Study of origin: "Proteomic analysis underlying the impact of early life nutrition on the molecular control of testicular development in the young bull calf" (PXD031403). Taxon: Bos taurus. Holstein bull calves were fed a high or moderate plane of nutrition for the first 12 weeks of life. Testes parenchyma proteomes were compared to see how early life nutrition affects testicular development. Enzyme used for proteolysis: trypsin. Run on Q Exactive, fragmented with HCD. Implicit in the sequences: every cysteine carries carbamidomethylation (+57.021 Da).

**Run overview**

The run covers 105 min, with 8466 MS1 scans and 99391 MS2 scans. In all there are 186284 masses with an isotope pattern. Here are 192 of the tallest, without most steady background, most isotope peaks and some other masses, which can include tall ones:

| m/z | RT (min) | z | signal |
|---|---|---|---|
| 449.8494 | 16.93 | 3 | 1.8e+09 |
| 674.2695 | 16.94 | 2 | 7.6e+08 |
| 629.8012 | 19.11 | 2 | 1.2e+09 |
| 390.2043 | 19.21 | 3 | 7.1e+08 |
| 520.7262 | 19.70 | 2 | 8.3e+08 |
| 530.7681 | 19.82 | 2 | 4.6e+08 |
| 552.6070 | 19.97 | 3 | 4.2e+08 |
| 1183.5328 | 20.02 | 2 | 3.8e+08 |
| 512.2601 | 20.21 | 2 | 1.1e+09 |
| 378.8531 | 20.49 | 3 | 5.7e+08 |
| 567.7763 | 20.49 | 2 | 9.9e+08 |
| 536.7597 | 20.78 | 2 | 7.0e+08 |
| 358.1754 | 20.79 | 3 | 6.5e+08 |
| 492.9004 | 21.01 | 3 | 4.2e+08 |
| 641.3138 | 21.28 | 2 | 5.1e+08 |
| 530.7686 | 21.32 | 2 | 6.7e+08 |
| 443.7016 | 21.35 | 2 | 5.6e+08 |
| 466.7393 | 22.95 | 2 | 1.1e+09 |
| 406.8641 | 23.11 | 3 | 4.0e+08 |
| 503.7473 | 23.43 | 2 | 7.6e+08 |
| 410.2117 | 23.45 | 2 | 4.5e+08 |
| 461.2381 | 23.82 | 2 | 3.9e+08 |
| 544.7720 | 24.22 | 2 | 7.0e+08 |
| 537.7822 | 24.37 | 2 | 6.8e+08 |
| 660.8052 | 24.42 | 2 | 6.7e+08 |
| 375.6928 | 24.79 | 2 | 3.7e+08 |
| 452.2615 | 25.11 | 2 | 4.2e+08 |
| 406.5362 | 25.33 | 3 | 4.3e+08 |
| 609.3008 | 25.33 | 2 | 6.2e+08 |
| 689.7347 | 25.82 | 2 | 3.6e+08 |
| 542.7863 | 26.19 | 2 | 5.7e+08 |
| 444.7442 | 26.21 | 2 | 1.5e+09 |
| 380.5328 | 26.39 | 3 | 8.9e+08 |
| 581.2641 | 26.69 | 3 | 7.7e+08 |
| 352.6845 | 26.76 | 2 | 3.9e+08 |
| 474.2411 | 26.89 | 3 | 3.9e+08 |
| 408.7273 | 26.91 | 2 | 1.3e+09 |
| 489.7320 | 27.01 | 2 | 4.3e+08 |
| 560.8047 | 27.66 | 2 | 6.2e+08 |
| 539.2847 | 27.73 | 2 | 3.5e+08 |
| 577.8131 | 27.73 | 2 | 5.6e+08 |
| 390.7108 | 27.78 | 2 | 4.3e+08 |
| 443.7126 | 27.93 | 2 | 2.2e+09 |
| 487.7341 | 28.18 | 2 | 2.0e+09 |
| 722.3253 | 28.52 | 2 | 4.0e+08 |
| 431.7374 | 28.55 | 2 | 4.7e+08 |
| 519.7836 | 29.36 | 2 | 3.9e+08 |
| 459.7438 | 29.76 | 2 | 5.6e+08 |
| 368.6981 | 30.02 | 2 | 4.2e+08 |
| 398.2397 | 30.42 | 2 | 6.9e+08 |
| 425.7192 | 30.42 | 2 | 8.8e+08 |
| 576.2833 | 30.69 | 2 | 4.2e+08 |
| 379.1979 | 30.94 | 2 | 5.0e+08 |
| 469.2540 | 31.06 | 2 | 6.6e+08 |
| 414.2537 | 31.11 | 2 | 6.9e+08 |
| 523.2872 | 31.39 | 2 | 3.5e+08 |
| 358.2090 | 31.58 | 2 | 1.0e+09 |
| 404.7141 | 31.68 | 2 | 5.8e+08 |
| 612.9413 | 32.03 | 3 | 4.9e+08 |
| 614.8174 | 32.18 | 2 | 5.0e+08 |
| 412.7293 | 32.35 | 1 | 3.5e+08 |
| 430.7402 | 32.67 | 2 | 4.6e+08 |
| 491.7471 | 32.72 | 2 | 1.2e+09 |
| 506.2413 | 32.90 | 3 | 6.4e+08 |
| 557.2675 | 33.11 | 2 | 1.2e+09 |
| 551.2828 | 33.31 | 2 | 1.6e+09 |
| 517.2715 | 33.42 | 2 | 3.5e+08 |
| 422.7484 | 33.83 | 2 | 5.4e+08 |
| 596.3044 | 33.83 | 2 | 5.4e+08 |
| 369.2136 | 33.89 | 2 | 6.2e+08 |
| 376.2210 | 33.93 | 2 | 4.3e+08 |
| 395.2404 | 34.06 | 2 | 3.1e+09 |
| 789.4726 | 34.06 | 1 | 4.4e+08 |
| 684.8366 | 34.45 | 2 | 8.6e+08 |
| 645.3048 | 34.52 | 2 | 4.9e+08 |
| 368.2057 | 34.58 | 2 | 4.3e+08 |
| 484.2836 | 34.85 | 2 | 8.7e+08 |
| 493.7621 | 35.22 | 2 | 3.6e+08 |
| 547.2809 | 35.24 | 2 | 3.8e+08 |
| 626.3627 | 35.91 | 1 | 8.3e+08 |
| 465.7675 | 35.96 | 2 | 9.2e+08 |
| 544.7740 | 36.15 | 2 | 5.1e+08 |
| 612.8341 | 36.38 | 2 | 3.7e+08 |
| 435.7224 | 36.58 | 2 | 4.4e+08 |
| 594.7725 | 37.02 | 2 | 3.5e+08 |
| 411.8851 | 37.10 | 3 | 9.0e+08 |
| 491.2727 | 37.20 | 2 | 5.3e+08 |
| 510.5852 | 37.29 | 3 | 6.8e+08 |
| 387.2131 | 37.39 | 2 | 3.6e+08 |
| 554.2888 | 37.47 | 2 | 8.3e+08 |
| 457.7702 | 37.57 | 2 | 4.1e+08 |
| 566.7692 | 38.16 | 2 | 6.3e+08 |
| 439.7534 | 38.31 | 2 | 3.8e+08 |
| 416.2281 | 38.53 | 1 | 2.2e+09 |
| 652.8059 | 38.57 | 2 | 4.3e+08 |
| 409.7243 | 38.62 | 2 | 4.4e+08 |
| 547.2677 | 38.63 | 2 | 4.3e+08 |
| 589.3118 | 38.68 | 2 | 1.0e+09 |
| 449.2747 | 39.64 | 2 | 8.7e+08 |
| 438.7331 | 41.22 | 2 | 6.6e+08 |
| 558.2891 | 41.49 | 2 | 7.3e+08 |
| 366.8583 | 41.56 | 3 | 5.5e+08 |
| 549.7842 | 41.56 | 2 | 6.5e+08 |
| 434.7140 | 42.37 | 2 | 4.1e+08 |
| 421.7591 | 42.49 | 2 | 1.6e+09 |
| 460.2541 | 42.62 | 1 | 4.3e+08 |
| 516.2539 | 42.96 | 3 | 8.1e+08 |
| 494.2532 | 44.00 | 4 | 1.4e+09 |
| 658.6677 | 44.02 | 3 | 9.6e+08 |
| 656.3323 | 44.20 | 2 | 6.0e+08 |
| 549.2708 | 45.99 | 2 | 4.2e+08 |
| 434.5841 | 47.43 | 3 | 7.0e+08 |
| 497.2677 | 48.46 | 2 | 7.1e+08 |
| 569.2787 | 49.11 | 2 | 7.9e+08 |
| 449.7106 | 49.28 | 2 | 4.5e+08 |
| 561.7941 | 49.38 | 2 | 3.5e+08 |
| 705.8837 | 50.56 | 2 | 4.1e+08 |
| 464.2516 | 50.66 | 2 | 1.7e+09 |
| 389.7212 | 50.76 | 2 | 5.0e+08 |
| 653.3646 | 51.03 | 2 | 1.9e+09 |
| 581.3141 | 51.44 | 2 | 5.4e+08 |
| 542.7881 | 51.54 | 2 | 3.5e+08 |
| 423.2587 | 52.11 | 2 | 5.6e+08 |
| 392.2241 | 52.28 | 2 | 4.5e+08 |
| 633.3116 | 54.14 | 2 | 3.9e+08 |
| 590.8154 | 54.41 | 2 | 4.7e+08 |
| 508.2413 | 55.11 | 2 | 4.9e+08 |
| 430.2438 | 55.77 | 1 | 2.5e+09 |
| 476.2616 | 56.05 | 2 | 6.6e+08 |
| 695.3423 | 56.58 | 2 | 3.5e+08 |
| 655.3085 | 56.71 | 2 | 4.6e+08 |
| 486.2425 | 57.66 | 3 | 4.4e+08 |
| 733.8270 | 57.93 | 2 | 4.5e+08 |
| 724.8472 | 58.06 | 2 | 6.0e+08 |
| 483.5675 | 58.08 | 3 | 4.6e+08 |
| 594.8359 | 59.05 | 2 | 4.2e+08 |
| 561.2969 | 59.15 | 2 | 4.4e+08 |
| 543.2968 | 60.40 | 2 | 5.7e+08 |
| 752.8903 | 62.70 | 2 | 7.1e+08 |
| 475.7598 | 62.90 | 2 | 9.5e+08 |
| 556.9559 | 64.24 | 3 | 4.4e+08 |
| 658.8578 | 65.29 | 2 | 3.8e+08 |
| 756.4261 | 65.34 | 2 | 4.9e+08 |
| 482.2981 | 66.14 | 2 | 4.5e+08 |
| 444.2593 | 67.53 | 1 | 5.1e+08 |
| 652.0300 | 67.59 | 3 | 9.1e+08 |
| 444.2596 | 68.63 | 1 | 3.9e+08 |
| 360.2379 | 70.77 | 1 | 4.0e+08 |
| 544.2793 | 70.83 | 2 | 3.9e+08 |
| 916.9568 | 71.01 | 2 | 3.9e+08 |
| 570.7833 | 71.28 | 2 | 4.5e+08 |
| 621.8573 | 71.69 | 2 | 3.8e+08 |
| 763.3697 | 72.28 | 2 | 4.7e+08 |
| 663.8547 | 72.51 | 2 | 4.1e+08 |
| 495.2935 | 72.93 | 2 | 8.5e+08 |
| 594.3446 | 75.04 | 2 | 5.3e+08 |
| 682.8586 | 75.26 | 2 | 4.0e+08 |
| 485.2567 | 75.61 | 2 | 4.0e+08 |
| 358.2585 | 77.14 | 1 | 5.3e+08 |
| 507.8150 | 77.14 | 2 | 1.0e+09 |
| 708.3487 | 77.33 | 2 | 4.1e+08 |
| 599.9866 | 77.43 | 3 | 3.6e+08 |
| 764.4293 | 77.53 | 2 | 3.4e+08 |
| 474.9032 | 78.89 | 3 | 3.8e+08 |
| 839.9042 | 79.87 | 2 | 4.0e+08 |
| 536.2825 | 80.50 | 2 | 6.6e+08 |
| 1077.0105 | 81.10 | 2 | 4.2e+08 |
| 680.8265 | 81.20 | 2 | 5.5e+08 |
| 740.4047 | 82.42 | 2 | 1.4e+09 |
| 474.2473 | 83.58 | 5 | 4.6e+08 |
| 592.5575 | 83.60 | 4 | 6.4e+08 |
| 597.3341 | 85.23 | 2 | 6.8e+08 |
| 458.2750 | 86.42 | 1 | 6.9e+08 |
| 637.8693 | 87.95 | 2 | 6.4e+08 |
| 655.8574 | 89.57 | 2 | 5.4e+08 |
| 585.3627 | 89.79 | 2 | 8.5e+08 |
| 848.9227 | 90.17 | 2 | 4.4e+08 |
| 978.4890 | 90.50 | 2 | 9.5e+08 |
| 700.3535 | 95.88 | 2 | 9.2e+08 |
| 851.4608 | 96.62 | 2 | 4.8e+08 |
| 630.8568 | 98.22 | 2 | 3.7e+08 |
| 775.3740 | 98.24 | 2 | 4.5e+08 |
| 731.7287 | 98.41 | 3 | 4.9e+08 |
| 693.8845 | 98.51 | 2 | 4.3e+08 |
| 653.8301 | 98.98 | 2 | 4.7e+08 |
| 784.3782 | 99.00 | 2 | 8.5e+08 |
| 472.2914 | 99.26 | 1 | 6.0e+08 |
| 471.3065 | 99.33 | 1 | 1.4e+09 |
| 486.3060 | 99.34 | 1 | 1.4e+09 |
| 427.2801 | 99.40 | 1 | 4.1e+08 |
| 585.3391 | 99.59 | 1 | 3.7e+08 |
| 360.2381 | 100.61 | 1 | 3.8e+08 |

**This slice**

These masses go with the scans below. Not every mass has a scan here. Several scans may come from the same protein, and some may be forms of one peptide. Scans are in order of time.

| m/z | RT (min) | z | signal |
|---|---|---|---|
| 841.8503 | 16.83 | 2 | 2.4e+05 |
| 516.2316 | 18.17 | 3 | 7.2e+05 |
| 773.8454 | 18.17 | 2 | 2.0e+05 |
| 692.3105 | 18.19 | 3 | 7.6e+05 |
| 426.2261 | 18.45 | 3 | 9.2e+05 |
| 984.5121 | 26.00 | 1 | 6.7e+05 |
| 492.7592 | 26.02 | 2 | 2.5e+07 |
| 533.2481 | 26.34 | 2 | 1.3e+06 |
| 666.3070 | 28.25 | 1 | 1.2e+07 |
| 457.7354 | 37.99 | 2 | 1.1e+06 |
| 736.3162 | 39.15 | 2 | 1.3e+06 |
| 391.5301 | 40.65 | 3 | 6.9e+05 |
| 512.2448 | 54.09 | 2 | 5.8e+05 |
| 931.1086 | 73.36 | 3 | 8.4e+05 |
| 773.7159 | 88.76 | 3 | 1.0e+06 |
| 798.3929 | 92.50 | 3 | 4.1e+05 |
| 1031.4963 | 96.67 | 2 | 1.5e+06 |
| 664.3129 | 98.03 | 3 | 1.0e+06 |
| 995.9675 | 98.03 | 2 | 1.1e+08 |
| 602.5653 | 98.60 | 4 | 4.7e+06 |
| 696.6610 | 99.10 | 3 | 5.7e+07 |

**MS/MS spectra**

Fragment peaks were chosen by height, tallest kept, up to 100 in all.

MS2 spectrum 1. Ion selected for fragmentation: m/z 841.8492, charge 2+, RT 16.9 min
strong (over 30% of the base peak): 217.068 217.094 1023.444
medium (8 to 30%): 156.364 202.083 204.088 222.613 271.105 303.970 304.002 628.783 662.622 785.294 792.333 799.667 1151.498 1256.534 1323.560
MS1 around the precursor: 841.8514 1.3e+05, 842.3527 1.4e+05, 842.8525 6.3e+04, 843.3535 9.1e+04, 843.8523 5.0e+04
Call: NSSAGDGAPSSACASESK
Est. probability: 0.60
Fragment ions:
- b2, 202.083
- b3-H2O, 271.105
- y10, 1023.444
- y12, 1151.498
- y14, 1323.560

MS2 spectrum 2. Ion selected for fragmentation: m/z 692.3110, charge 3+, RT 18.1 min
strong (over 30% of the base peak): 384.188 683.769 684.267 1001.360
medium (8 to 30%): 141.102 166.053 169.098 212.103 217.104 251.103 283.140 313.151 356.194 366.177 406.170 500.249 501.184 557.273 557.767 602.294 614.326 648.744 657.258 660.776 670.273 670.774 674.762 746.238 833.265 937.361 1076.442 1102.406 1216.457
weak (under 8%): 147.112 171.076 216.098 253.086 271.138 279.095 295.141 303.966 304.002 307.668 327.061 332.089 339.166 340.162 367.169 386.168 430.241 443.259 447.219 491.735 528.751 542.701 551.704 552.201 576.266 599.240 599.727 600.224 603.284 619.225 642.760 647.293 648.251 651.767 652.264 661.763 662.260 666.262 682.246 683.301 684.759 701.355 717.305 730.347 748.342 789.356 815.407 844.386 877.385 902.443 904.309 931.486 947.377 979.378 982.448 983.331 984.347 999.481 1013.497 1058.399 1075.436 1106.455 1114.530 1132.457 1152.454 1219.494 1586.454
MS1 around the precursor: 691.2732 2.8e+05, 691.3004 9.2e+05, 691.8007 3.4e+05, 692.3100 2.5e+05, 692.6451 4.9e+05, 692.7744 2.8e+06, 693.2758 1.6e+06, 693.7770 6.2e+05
Call: KEDESQTEEPSNSPSPGTR
Est. probability: 0.90
Fragment ions:
- y6^2, 307.668
- y4, 430.241
- y10-NH3^2, 491.735
- y10^2, 500.249
- y6, 614.326
- y7, 701.355
- b6, 717.305
- y8, 815.407
- y9, 902.443
- b8, 947.377
- y10-NH3, 982.448
- y10, 999.481
- b9, 1076.442

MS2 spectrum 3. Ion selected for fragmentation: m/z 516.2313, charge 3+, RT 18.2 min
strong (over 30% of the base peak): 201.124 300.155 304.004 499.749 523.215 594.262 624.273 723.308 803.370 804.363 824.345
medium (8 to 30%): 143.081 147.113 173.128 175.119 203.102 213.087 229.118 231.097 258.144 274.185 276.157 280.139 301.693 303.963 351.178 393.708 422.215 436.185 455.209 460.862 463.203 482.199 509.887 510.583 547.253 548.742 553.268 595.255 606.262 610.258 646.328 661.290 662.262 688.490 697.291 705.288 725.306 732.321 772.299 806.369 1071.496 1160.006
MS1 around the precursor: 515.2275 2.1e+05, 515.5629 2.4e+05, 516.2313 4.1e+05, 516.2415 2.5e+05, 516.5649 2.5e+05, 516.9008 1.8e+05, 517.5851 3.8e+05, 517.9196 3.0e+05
Call: AAHAASDVTEASCEK
Est. probability: 0.99
Fragment ions:
- b2, 143.081
- y1, 147.113
- VT-CO internal, 173.128
- VT internal, 201.124
- TE-CO internal, 203.102
- TE-H2O internal, 213.087
- TE internal, 231.097
- y2-H2O, 258.144
- y2, 276.157
- b3, 280.139
- b4, 351.178
- b5, 422.215
- y3, 436.185
- y4, 523.215
- b12-H2O^2, 547.253
- y5, 594.262
- b7-H2O, 606.262
- b7, 624.273
- y6-H2O, 705.288
- y6, 723.308
- b9-H2O, 806.369
- y7, 824.345

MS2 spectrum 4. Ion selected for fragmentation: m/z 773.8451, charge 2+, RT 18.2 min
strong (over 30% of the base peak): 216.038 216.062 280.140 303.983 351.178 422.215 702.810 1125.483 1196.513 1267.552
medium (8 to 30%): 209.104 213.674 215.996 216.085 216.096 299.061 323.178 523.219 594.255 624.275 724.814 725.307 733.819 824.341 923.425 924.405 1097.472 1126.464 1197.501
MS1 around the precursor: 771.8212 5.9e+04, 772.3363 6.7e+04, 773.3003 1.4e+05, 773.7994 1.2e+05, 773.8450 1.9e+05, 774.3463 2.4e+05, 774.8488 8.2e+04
The same neutral mass as scan 3, in a different charge state and at about the same time. Shared peaks include scan 3's b3, b4, b5, b7, y4, y5 and y7.
Call: AAHAASDVTEASCEK
Est. probability: 0.99
Fragment ions:
- AH internal, 209.104
- b3, 280.140
- b4, 351.178
- b5, 422.215
- y4, 523.219
- y5, 594.255
- b7, 624.275
- y13^2, 702.810
- y7, 824.341
- y8, 923.425
- y10, 1125.483
- y11, 1196.513
- y12, 1267.552

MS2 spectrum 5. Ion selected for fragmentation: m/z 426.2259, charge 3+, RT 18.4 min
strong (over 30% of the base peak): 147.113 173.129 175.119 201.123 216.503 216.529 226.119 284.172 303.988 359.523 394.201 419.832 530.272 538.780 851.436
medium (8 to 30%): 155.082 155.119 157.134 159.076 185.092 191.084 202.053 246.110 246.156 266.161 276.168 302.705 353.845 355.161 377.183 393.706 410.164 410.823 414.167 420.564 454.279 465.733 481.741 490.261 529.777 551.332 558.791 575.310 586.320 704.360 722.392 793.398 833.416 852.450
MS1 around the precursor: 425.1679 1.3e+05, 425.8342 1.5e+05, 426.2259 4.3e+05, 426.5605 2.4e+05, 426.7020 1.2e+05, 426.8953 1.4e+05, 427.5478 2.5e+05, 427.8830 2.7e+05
Call: VTPQENGPAVHK
Est. probability: 0.99
Fragment ions:
- y1, 147.113
- GP internal, 155.082
- a2, 173.129
- b2, 201.123
- PQ internal, 226.119
- y2-H2O, 266.161
- y5^2, 276.168
- y2, 284.172
- PQE internal, 355.161
- y10^3, 359.523
- y4, 454.279
- y9-NH3^2, 481.741
- y9^2, 490.261
- y10-H2O^2, 529.777
- y10-NH3^2, 530.272
- y10^2, 538.780
- y5, 551.332
- y7, 722.392
- y8-H2O, 833.416
- y8, 851.436

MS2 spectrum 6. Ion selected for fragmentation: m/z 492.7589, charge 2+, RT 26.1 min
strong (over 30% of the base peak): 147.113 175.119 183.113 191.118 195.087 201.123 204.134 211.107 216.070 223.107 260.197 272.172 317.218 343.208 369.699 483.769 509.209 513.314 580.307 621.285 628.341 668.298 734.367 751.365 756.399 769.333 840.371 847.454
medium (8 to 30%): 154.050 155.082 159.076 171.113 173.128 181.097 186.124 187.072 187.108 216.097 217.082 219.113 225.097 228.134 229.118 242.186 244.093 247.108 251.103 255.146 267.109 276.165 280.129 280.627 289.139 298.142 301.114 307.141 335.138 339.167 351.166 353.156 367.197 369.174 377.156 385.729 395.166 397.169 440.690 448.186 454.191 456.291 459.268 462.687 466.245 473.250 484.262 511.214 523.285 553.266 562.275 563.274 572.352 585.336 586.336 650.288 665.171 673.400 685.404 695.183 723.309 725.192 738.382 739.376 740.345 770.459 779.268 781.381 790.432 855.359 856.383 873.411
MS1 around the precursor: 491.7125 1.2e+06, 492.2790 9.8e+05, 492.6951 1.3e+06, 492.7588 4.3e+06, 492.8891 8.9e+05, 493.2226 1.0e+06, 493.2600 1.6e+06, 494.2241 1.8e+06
Call: HGGTLSDLGK
Est. probability: 0.98
Fragment ions:
- y1, 147.113
- y2-H2O, 186.124
- y2-NH3, 187.108
- b2, 195.087
- y2, 204.134
- y3, 317.218
- b4, 353.156
- b5, 466.245
- b6, 553.266
- b7-H2O, 650.288
- b7, 668.298
- b8, 781.381
- y8, 790.432
- y9, 847.454

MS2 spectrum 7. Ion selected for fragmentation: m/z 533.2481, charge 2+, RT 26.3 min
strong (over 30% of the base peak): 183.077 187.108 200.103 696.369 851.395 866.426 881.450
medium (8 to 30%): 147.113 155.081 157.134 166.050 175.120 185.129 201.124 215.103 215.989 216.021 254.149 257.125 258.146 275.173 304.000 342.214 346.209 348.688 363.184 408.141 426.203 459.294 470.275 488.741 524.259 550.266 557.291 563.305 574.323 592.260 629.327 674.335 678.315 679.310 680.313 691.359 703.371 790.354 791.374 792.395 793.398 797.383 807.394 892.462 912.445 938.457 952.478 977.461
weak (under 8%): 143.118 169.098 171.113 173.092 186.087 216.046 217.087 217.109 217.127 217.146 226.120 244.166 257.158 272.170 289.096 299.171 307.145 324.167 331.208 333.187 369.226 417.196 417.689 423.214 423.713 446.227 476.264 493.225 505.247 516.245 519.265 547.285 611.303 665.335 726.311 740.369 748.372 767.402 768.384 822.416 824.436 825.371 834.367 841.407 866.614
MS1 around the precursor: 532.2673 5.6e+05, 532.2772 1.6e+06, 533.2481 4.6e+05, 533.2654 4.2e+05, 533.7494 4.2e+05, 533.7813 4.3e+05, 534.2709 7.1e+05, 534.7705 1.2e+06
Call: DVCQSLSEK
Est. probability: 0.99
Fragment ions:
- y1, 147.113
- a2, 187.108
- b2, 215.103
- y2-H2O, 258.146
- y3, 363.184
- y7-H2O^2, 417.196
- y7-NH3^2, 417.689
- y7^2, 426.203
- y4, 476.264
- y5, 563.305
- y6-NH3, 674.335
- y6, 691.359
- b7, 790.354
- y7-NH3, 834.367
- y7, 851.395
Looks chimeric with: LAGGAPETPPR, charge 2, m/z 533.29; its peaks: y1 175.120, b2 185.129, y2 272.170, b4 299.171, y3 369.226, y4 470.275, y6 696.369, y7 767.402, y9 881.450

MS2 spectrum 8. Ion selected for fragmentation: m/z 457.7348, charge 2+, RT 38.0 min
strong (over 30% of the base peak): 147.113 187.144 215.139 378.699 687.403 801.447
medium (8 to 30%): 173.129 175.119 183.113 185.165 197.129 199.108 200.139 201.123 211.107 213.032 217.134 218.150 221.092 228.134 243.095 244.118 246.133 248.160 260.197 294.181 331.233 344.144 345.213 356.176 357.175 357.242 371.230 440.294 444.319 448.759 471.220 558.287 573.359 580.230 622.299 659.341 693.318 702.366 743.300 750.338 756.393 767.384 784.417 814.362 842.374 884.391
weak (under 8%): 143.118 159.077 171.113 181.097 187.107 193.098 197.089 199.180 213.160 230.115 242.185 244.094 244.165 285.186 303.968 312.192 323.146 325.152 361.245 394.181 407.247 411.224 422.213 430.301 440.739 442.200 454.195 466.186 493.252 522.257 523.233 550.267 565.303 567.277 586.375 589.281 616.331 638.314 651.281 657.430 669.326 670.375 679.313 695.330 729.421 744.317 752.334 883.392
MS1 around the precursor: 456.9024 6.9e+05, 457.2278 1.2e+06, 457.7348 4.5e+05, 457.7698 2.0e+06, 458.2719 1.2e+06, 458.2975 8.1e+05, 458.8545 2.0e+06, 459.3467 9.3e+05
Call: GTPTFTYK
Est. probability: 0.98
Fragment ions:
- y1, 147.113
- b2, 159.077
- a3, 228.134
- b4, 357.175
- y6^2, 378.699
- y3, 411.224
- y4, 558.287
- y5, 659.341
- b7-H2O, 750.338
- y6, 756.393
Looks chimeric with: LNNELLAK, charge 2, m/z 457.77; its peaks: y2 218.150, y3 331.233, y4 444.319, b4 471.220, y5 573.359, y6 687.403, y7 801.447

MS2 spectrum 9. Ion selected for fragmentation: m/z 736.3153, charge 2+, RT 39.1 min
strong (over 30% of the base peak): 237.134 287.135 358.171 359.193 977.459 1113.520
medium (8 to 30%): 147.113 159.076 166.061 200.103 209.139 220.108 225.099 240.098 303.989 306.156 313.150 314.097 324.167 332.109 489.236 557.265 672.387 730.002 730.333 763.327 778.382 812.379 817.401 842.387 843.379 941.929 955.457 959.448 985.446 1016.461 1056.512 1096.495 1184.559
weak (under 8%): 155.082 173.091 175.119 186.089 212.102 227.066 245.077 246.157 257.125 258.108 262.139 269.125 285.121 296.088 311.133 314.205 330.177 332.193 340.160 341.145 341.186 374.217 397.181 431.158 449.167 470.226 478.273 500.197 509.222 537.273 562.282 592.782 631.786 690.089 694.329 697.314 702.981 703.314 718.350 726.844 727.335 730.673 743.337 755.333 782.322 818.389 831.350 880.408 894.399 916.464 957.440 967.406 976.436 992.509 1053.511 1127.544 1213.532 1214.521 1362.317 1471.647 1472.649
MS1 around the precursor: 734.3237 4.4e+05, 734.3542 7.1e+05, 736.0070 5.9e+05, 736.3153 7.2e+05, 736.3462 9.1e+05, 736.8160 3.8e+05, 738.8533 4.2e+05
Call: EDSYPGETDTMVK
Est. probability: 0.90
Fragment ions:
- y1, 147.113
- b2-H2O, 227.066
- b2, 245.077
- b3-H2O, 314.097
- b3, 332.109
- y4, 478.273
- y9^2, 489.236
- y8, 880.408
- y9-H2O, 959.448
- y9, 977.459
Looks chimeric with: AGAGSATLSM(+15.99)AYAGAR, charge 2, m/z 735.85; its peaks: y1 175.119, b3 200.103, y2 246.157, b4 257.125, y4 374.217, y8 842.387, y10 1056.512

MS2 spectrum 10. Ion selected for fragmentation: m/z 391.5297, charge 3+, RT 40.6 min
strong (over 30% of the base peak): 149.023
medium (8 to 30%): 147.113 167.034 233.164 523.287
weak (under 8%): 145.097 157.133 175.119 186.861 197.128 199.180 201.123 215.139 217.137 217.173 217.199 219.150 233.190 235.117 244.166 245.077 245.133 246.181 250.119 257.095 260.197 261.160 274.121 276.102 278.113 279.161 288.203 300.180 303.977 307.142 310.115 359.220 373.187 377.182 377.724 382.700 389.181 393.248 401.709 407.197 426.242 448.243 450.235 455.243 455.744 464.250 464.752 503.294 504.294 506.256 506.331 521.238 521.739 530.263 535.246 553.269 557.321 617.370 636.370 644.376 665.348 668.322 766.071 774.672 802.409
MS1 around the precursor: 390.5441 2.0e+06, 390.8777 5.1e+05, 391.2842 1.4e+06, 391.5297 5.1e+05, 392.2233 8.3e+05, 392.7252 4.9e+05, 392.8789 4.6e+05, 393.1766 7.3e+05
Call: LCPHEEFLK
Est. probability: 0.90
Fragment ions:
- y1, 147.113
- y2, 260.197
- b2, 274.121
- y6^2, 401.709
- y7^2, 450.235
- y8-NH3^2, 521.739
- y5, 665.348
- y6, 802.409

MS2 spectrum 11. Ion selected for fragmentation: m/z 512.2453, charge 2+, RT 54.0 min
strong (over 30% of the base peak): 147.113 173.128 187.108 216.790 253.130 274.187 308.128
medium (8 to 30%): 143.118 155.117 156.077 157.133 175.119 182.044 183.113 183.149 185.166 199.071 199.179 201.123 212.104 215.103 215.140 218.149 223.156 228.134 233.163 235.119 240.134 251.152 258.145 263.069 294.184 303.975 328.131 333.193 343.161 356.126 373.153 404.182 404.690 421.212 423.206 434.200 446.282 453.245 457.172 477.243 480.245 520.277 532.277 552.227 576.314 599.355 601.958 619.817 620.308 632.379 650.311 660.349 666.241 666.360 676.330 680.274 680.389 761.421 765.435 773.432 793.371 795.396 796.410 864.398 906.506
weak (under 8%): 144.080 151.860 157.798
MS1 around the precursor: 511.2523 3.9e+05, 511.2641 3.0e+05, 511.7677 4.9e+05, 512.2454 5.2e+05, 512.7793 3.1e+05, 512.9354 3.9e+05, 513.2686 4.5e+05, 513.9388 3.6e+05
Call: DM(+15.99)ESVLWK
Est. probability: 0.90
Fragment ions:
- y1, 147.113
- b2-CH4SO, 199.071
- b2, 263.069
- y2, 333.193
- y3, 446.282
- parent-CH4SO^2, 480.245
- y5, 632.379
- y6, 761.421

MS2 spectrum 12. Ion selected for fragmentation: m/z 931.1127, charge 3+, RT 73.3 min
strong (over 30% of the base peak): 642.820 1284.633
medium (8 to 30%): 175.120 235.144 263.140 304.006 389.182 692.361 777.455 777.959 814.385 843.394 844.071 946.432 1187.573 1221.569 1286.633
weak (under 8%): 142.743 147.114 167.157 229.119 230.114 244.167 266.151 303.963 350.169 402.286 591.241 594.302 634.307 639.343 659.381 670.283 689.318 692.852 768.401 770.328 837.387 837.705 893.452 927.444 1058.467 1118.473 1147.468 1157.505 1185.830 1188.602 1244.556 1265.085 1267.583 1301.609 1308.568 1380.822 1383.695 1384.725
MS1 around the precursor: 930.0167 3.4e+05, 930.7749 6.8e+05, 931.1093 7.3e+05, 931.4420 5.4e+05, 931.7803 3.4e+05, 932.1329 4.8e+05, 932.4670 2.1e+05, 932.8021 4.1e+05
Call: VYSPYQDYYEVVPPNAHETTYVR as its M+1 isotope
Est. probability: 0.55
Other possibilities: VYSPYQ(+0.98)DYYEVVPPNAHETTYVR 0.35
Fragment ions for the first candidate:
- y1, 175.120
- EV internal, 229.119
- a2, 235.144
- b2, 263.140
- b3, 350.169
- PYQ internal, 389.182
- y10^2, 594.302
- y11-NH3^2, 634.307
- y5, 639.343
- y11^2, 642.820
- y12^2, 692.361
- y6, 768.401
- y20^3, 814.385
- y21^3, 843.394
- y10, 1187.573
- y11-NH3, 1267.583
- y11, 1284.633
- y12, 1383.695

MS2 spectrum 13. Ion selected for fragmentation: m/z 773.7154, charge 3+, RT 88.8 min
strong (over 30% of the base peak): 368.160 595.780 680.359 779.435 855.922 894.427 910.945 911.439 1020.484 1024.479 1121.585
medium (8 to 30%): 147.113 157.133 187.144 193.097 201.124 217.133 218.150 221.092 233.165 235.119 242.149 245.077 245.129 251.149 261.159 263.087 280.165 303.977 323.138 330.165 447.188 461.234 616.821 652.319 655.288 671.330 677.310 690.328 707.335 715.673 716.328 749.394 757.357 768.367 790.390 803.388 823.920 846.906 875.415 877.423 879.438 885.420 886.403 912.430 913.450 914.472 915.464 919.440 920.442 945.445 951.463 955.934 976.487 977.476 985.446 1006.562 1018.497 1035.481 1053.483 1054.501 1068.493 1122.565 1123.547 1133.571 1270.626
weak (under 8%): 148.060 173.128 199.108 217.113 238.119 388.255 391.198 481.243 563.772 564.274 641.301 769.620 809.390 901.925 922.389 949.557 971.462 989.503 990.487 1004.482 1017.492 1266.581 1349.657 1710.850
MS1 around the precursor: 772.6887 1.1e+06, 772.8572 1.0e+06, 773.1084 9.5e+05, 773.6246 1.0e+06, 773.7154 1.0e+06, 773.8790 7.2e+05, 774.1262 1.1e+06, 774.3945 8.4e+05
Call: GYFIQPTVFSDVTDDM(+15.99)RIAK
Est. probability: 0.90
Fragment ions:
- y1, 147.113
- a2, 193.097
- y2-NH3, 201.124
- y2, 218.150
- b2, 221.092
- b3, 368.160
- b4, 481.243
- y12^2, 707.335
- y6, 749.394
- b7-NH3, 790.390
- y15-CH4SO^2, 823.920
- y15-H2O^2, 846.906
- y15^2, 855.922
- y16-H2O^2, 910.945
- y16-NH3^2, 911.439
- y17^2, 976.487
- b10-H2O, 1122.565
- b10-NH3, 1123.547
- y11, 1266.581
- y15, 1710.850
Looks chimeric with: KM(+15.99)DEYVASLHLPSFDAHLTELTDDQAK, charge 4, m/z 773.38; its peaks: y4 461.234, y6 677.310, y8 919.440, y9 1020.484, y10 1133.571, y11 1270.626

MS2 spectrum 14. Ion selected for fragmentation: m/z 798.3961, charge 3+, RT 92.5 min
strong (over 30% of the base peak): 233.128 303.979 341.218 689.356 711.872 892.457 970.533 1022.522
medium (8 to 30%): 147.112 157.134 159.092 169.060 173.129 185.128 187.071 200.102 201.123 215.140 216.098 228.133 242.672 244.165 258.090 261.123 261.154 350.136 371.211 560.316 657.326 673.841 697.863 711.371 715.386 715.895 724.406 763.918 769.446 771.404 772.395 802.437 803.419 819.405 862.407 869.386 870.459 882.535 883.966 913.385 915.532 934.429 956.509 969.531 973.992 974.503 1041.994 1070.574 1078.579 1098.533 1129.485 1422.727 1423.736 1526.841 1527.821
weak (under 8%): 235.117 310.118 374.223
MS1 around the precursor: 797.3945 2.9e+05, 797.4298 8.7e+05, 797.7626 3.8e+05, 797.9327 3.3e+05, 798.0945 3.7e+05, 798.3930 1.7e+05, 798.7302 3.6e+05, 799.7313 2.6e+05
Call: EGYPYPCPHTLYLLESANLR
Est. probability: 0.90
Fragment ions:
- b2-H2O, 169.060
- b2, 187.071
- b3, 350.136
- y5, 560.316
- y6, 689.356
- y12^2, 715.386
- y13^2, 763.918
- y7, 802.437
- y15-NH3^2, 883.966
- y15^2, 892.457
- y8, 915.532
- y16^2, 973.992
- y17^2, 1022.522
- y9, 1078.579
- y13, 1526.841

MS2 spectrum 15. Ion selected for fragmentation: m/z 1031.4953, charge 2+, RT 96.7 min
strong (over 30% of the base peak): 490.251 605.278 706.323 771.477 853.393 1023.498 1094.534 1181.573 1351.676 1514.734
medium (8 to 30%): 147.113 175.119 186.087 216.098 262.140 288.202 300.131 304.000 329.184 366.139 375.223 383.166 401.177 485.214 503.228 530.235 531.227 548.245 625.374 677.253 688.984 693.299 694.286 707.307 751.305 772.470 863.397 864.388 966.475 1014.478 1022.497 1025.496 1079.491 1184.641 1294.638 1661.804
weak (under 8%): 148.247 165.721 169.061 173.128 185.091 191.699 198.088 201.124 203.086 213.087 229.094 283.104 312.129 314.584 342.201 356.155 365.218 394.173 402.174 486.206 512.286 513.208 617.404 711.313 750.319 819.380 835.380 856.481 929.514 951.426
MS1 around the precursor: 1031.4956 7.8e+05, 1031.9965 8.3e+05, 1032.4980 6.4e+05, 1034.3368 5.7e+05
Call: ANNTFYGLSAGIFTN(+0.98)DIDK
Est. probability: 0.99
Fragment ions:
- y1, 147.113
- b2-NH3, 169.061
- LS-CO internal, 173.128
- b2, 186.087
- NT-H2O internal, 198.088
- LS internal, 201.124
- NT internal, 216.098
- NN internal, 229.094
- y2, 262.140
- b3-NH3, 283.104
- b3, 300.131
- GLSA internal, 329.184
- y3, 375.223
- b4-H2O, 383.166
- b4, 401.177
- y4, 490.251
- b5-H2O, 530.235
- b5, 548.245
- y5, 605.278
- b6-H2O, 693.299
- b6-NH3, 694.286
- y6, 706.323
- b6, 711.313
- b7-H2O, 750.319
- b7-NH3, 751.305
- y7-H2O, 835.380
- y7, 853.393
- b8-H2O, 863.397
- b8-NH3, 864.388
- b9-NH3, 951.426
- y8, 966.475
- parent-H2O^2, 1022.497
- y9, 1023.498
- y10, 1094.534
- y11, 1181.573
- y12, 1294.638
- y13, 1351.676
- y14, 1514.734
- y15, 1661.804

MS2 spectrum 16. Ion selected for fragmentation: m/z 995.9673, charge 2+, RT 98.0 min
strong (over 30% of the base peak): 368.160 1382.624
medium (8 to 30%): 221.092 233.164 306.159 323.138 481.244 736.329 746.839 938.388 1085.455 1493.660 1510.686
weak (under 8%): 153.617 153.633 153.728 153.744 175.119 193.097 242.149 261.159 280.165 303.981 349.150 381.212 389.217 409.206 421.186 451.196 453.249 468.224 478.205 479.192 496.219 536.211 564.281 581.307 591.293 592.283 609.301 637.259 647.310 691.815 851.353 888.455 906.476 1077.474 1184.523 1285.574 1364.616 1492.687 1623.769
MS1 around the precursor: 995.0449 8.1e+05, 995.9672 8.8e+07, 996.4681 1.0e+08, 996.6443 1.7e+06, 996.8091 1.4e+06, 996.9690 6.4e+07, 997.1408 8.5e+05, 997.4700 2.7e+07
Relative to scan 13, this peptide measures about 328.20 Da lighter. The peaks in common include scan 13's b2, b3 and b4. Moved by the same mass, divided by the ion's charge: scan 13's y6 to 421.186 (y3 here), y11 to 938.388 (y8 here), y15 to 1382.624 (y12 here), y15^2 to 691.815 (y12^2 here).
Call: GYFIQPTVFSDVTDDMR
Est. probability: 0.99
Fragment ions:
- y1, 175.119
- a2, 193.097
- b2, 221.092
- FI-CO internal, 233.164
- IQ internal, 242.149
- FI internal, 261.159
- y2, 306.159
- b3, 368.160
- FIQ internal, 389.217
- y3, 421.186
- a4, 453.249
- b4, 481.244
- y4, 536.211
- a5, 581.307
- b5-H2O, 591.293
- b5, 609.301
- y5, 637.259
- y12^2, 691.815
- y6, 736.329
- y13-H2O^2, 746.839
- y7, 851.353
- b8-H2O, 888.455
- b8, 906.476
- y8, 938.388
- y9, 1085.455
- y10, 1184.523
- y11, 1285.574
- y12-H2O, 1364.616
- y12, 1382.624
- y13-NH3, 1493.660
- y13, 1510.686
- y14, 1623.769

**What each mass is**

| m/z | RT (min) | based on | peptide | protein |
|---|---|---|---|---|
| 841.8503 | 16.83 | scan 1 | NSSAGDGAPSSACASESK (uncertain) | PRRC2B, if the peptide is right |
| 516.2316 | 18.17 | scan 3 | AAHAASDVTEASCEK | PRRC2B |
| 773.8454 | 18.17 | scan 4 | AAHAASDVTEASCEK | PRRC2B |
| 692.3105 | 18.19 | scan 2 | KEDESQTEEPSNSPSPGTR | EVL |
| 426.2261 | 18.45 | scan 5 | VTPQENGPAVHK | PRRC2B |
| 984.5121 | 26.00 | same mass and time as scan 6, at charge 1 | HGGTLSDLGK | TMEM199 |
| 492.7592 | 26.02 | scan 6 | HGGTLSDLGK | TMEM199 |
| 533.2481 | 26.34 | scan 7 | DVCQSLSEK | RPAP3 |
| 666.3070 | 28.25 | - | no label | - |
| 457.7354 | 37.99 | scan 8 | GTPTFTYK | STXBP2 |
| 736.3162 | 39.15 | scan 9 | EDSYPGETDTMVK | RPAP3 |
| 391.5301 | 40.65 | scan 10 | LCPHEEFLK | CASP4 |
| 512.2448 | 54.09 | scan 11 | DM(+15.99)ESVLWK | CASP4 (or a close relative) |
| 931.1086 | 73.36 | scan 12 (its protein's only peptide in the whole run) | VYSPYQDYYEVVPPNAHETTYVR as its M+1 isotope (uncertain) | PLEKHB1 (rests on one peptide) |
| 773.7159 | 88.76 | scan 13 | GYFIQPTVFSDVTDDM(+15.99)RIAK | ALDH1A1 |
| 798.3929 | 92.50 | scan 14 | EGYPYPCPHTLYLLESANLR | MRPL37 |
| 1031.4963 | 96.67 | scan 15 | ANNTFYGLSAGIFTN(+0.98)DIDK | ALDH1A1 |
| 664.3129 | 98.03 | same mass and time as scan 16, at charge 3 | GYFIQPTVFSDVTDDMR | ALDH1A1 |
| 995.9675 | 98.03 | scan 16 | GYFIQPTVFSDVTDDMR | ALDH1A1 |
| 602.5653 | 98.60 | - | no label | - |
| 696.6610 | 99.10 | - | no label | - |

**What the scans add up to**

- Scans 3, 4 and 5: 2 peptides of Proline rich coiled-coil 2B (PRRC2B, A0AAA9RT60). These scans cover residues 562-573 and 1489-1503 of its 2227 residues. Scan 1 may belong here too.
- Scans 7 and 9: 2 peptides of RNA polymerase II-associated protein 3 (RPAP3, A0AAA9SL80). These scans cover residues 289-301 and 554-562 of its 702 residues.
- Scans 10 and 11: 2 peptides of Caspase-4 (CASP4, Q5E9C1). These scans cover residues 108-116 and 183-190 of its 377 residues. 1 of the peptides could also come from a close relative.
- Scans 13, 15 and 16: 3 peptides of Aldehyde dehydrogenase 1A1 (ALDH1A1, P48644). These scans cover residues 379-398 and 421-439 of its 501 residues.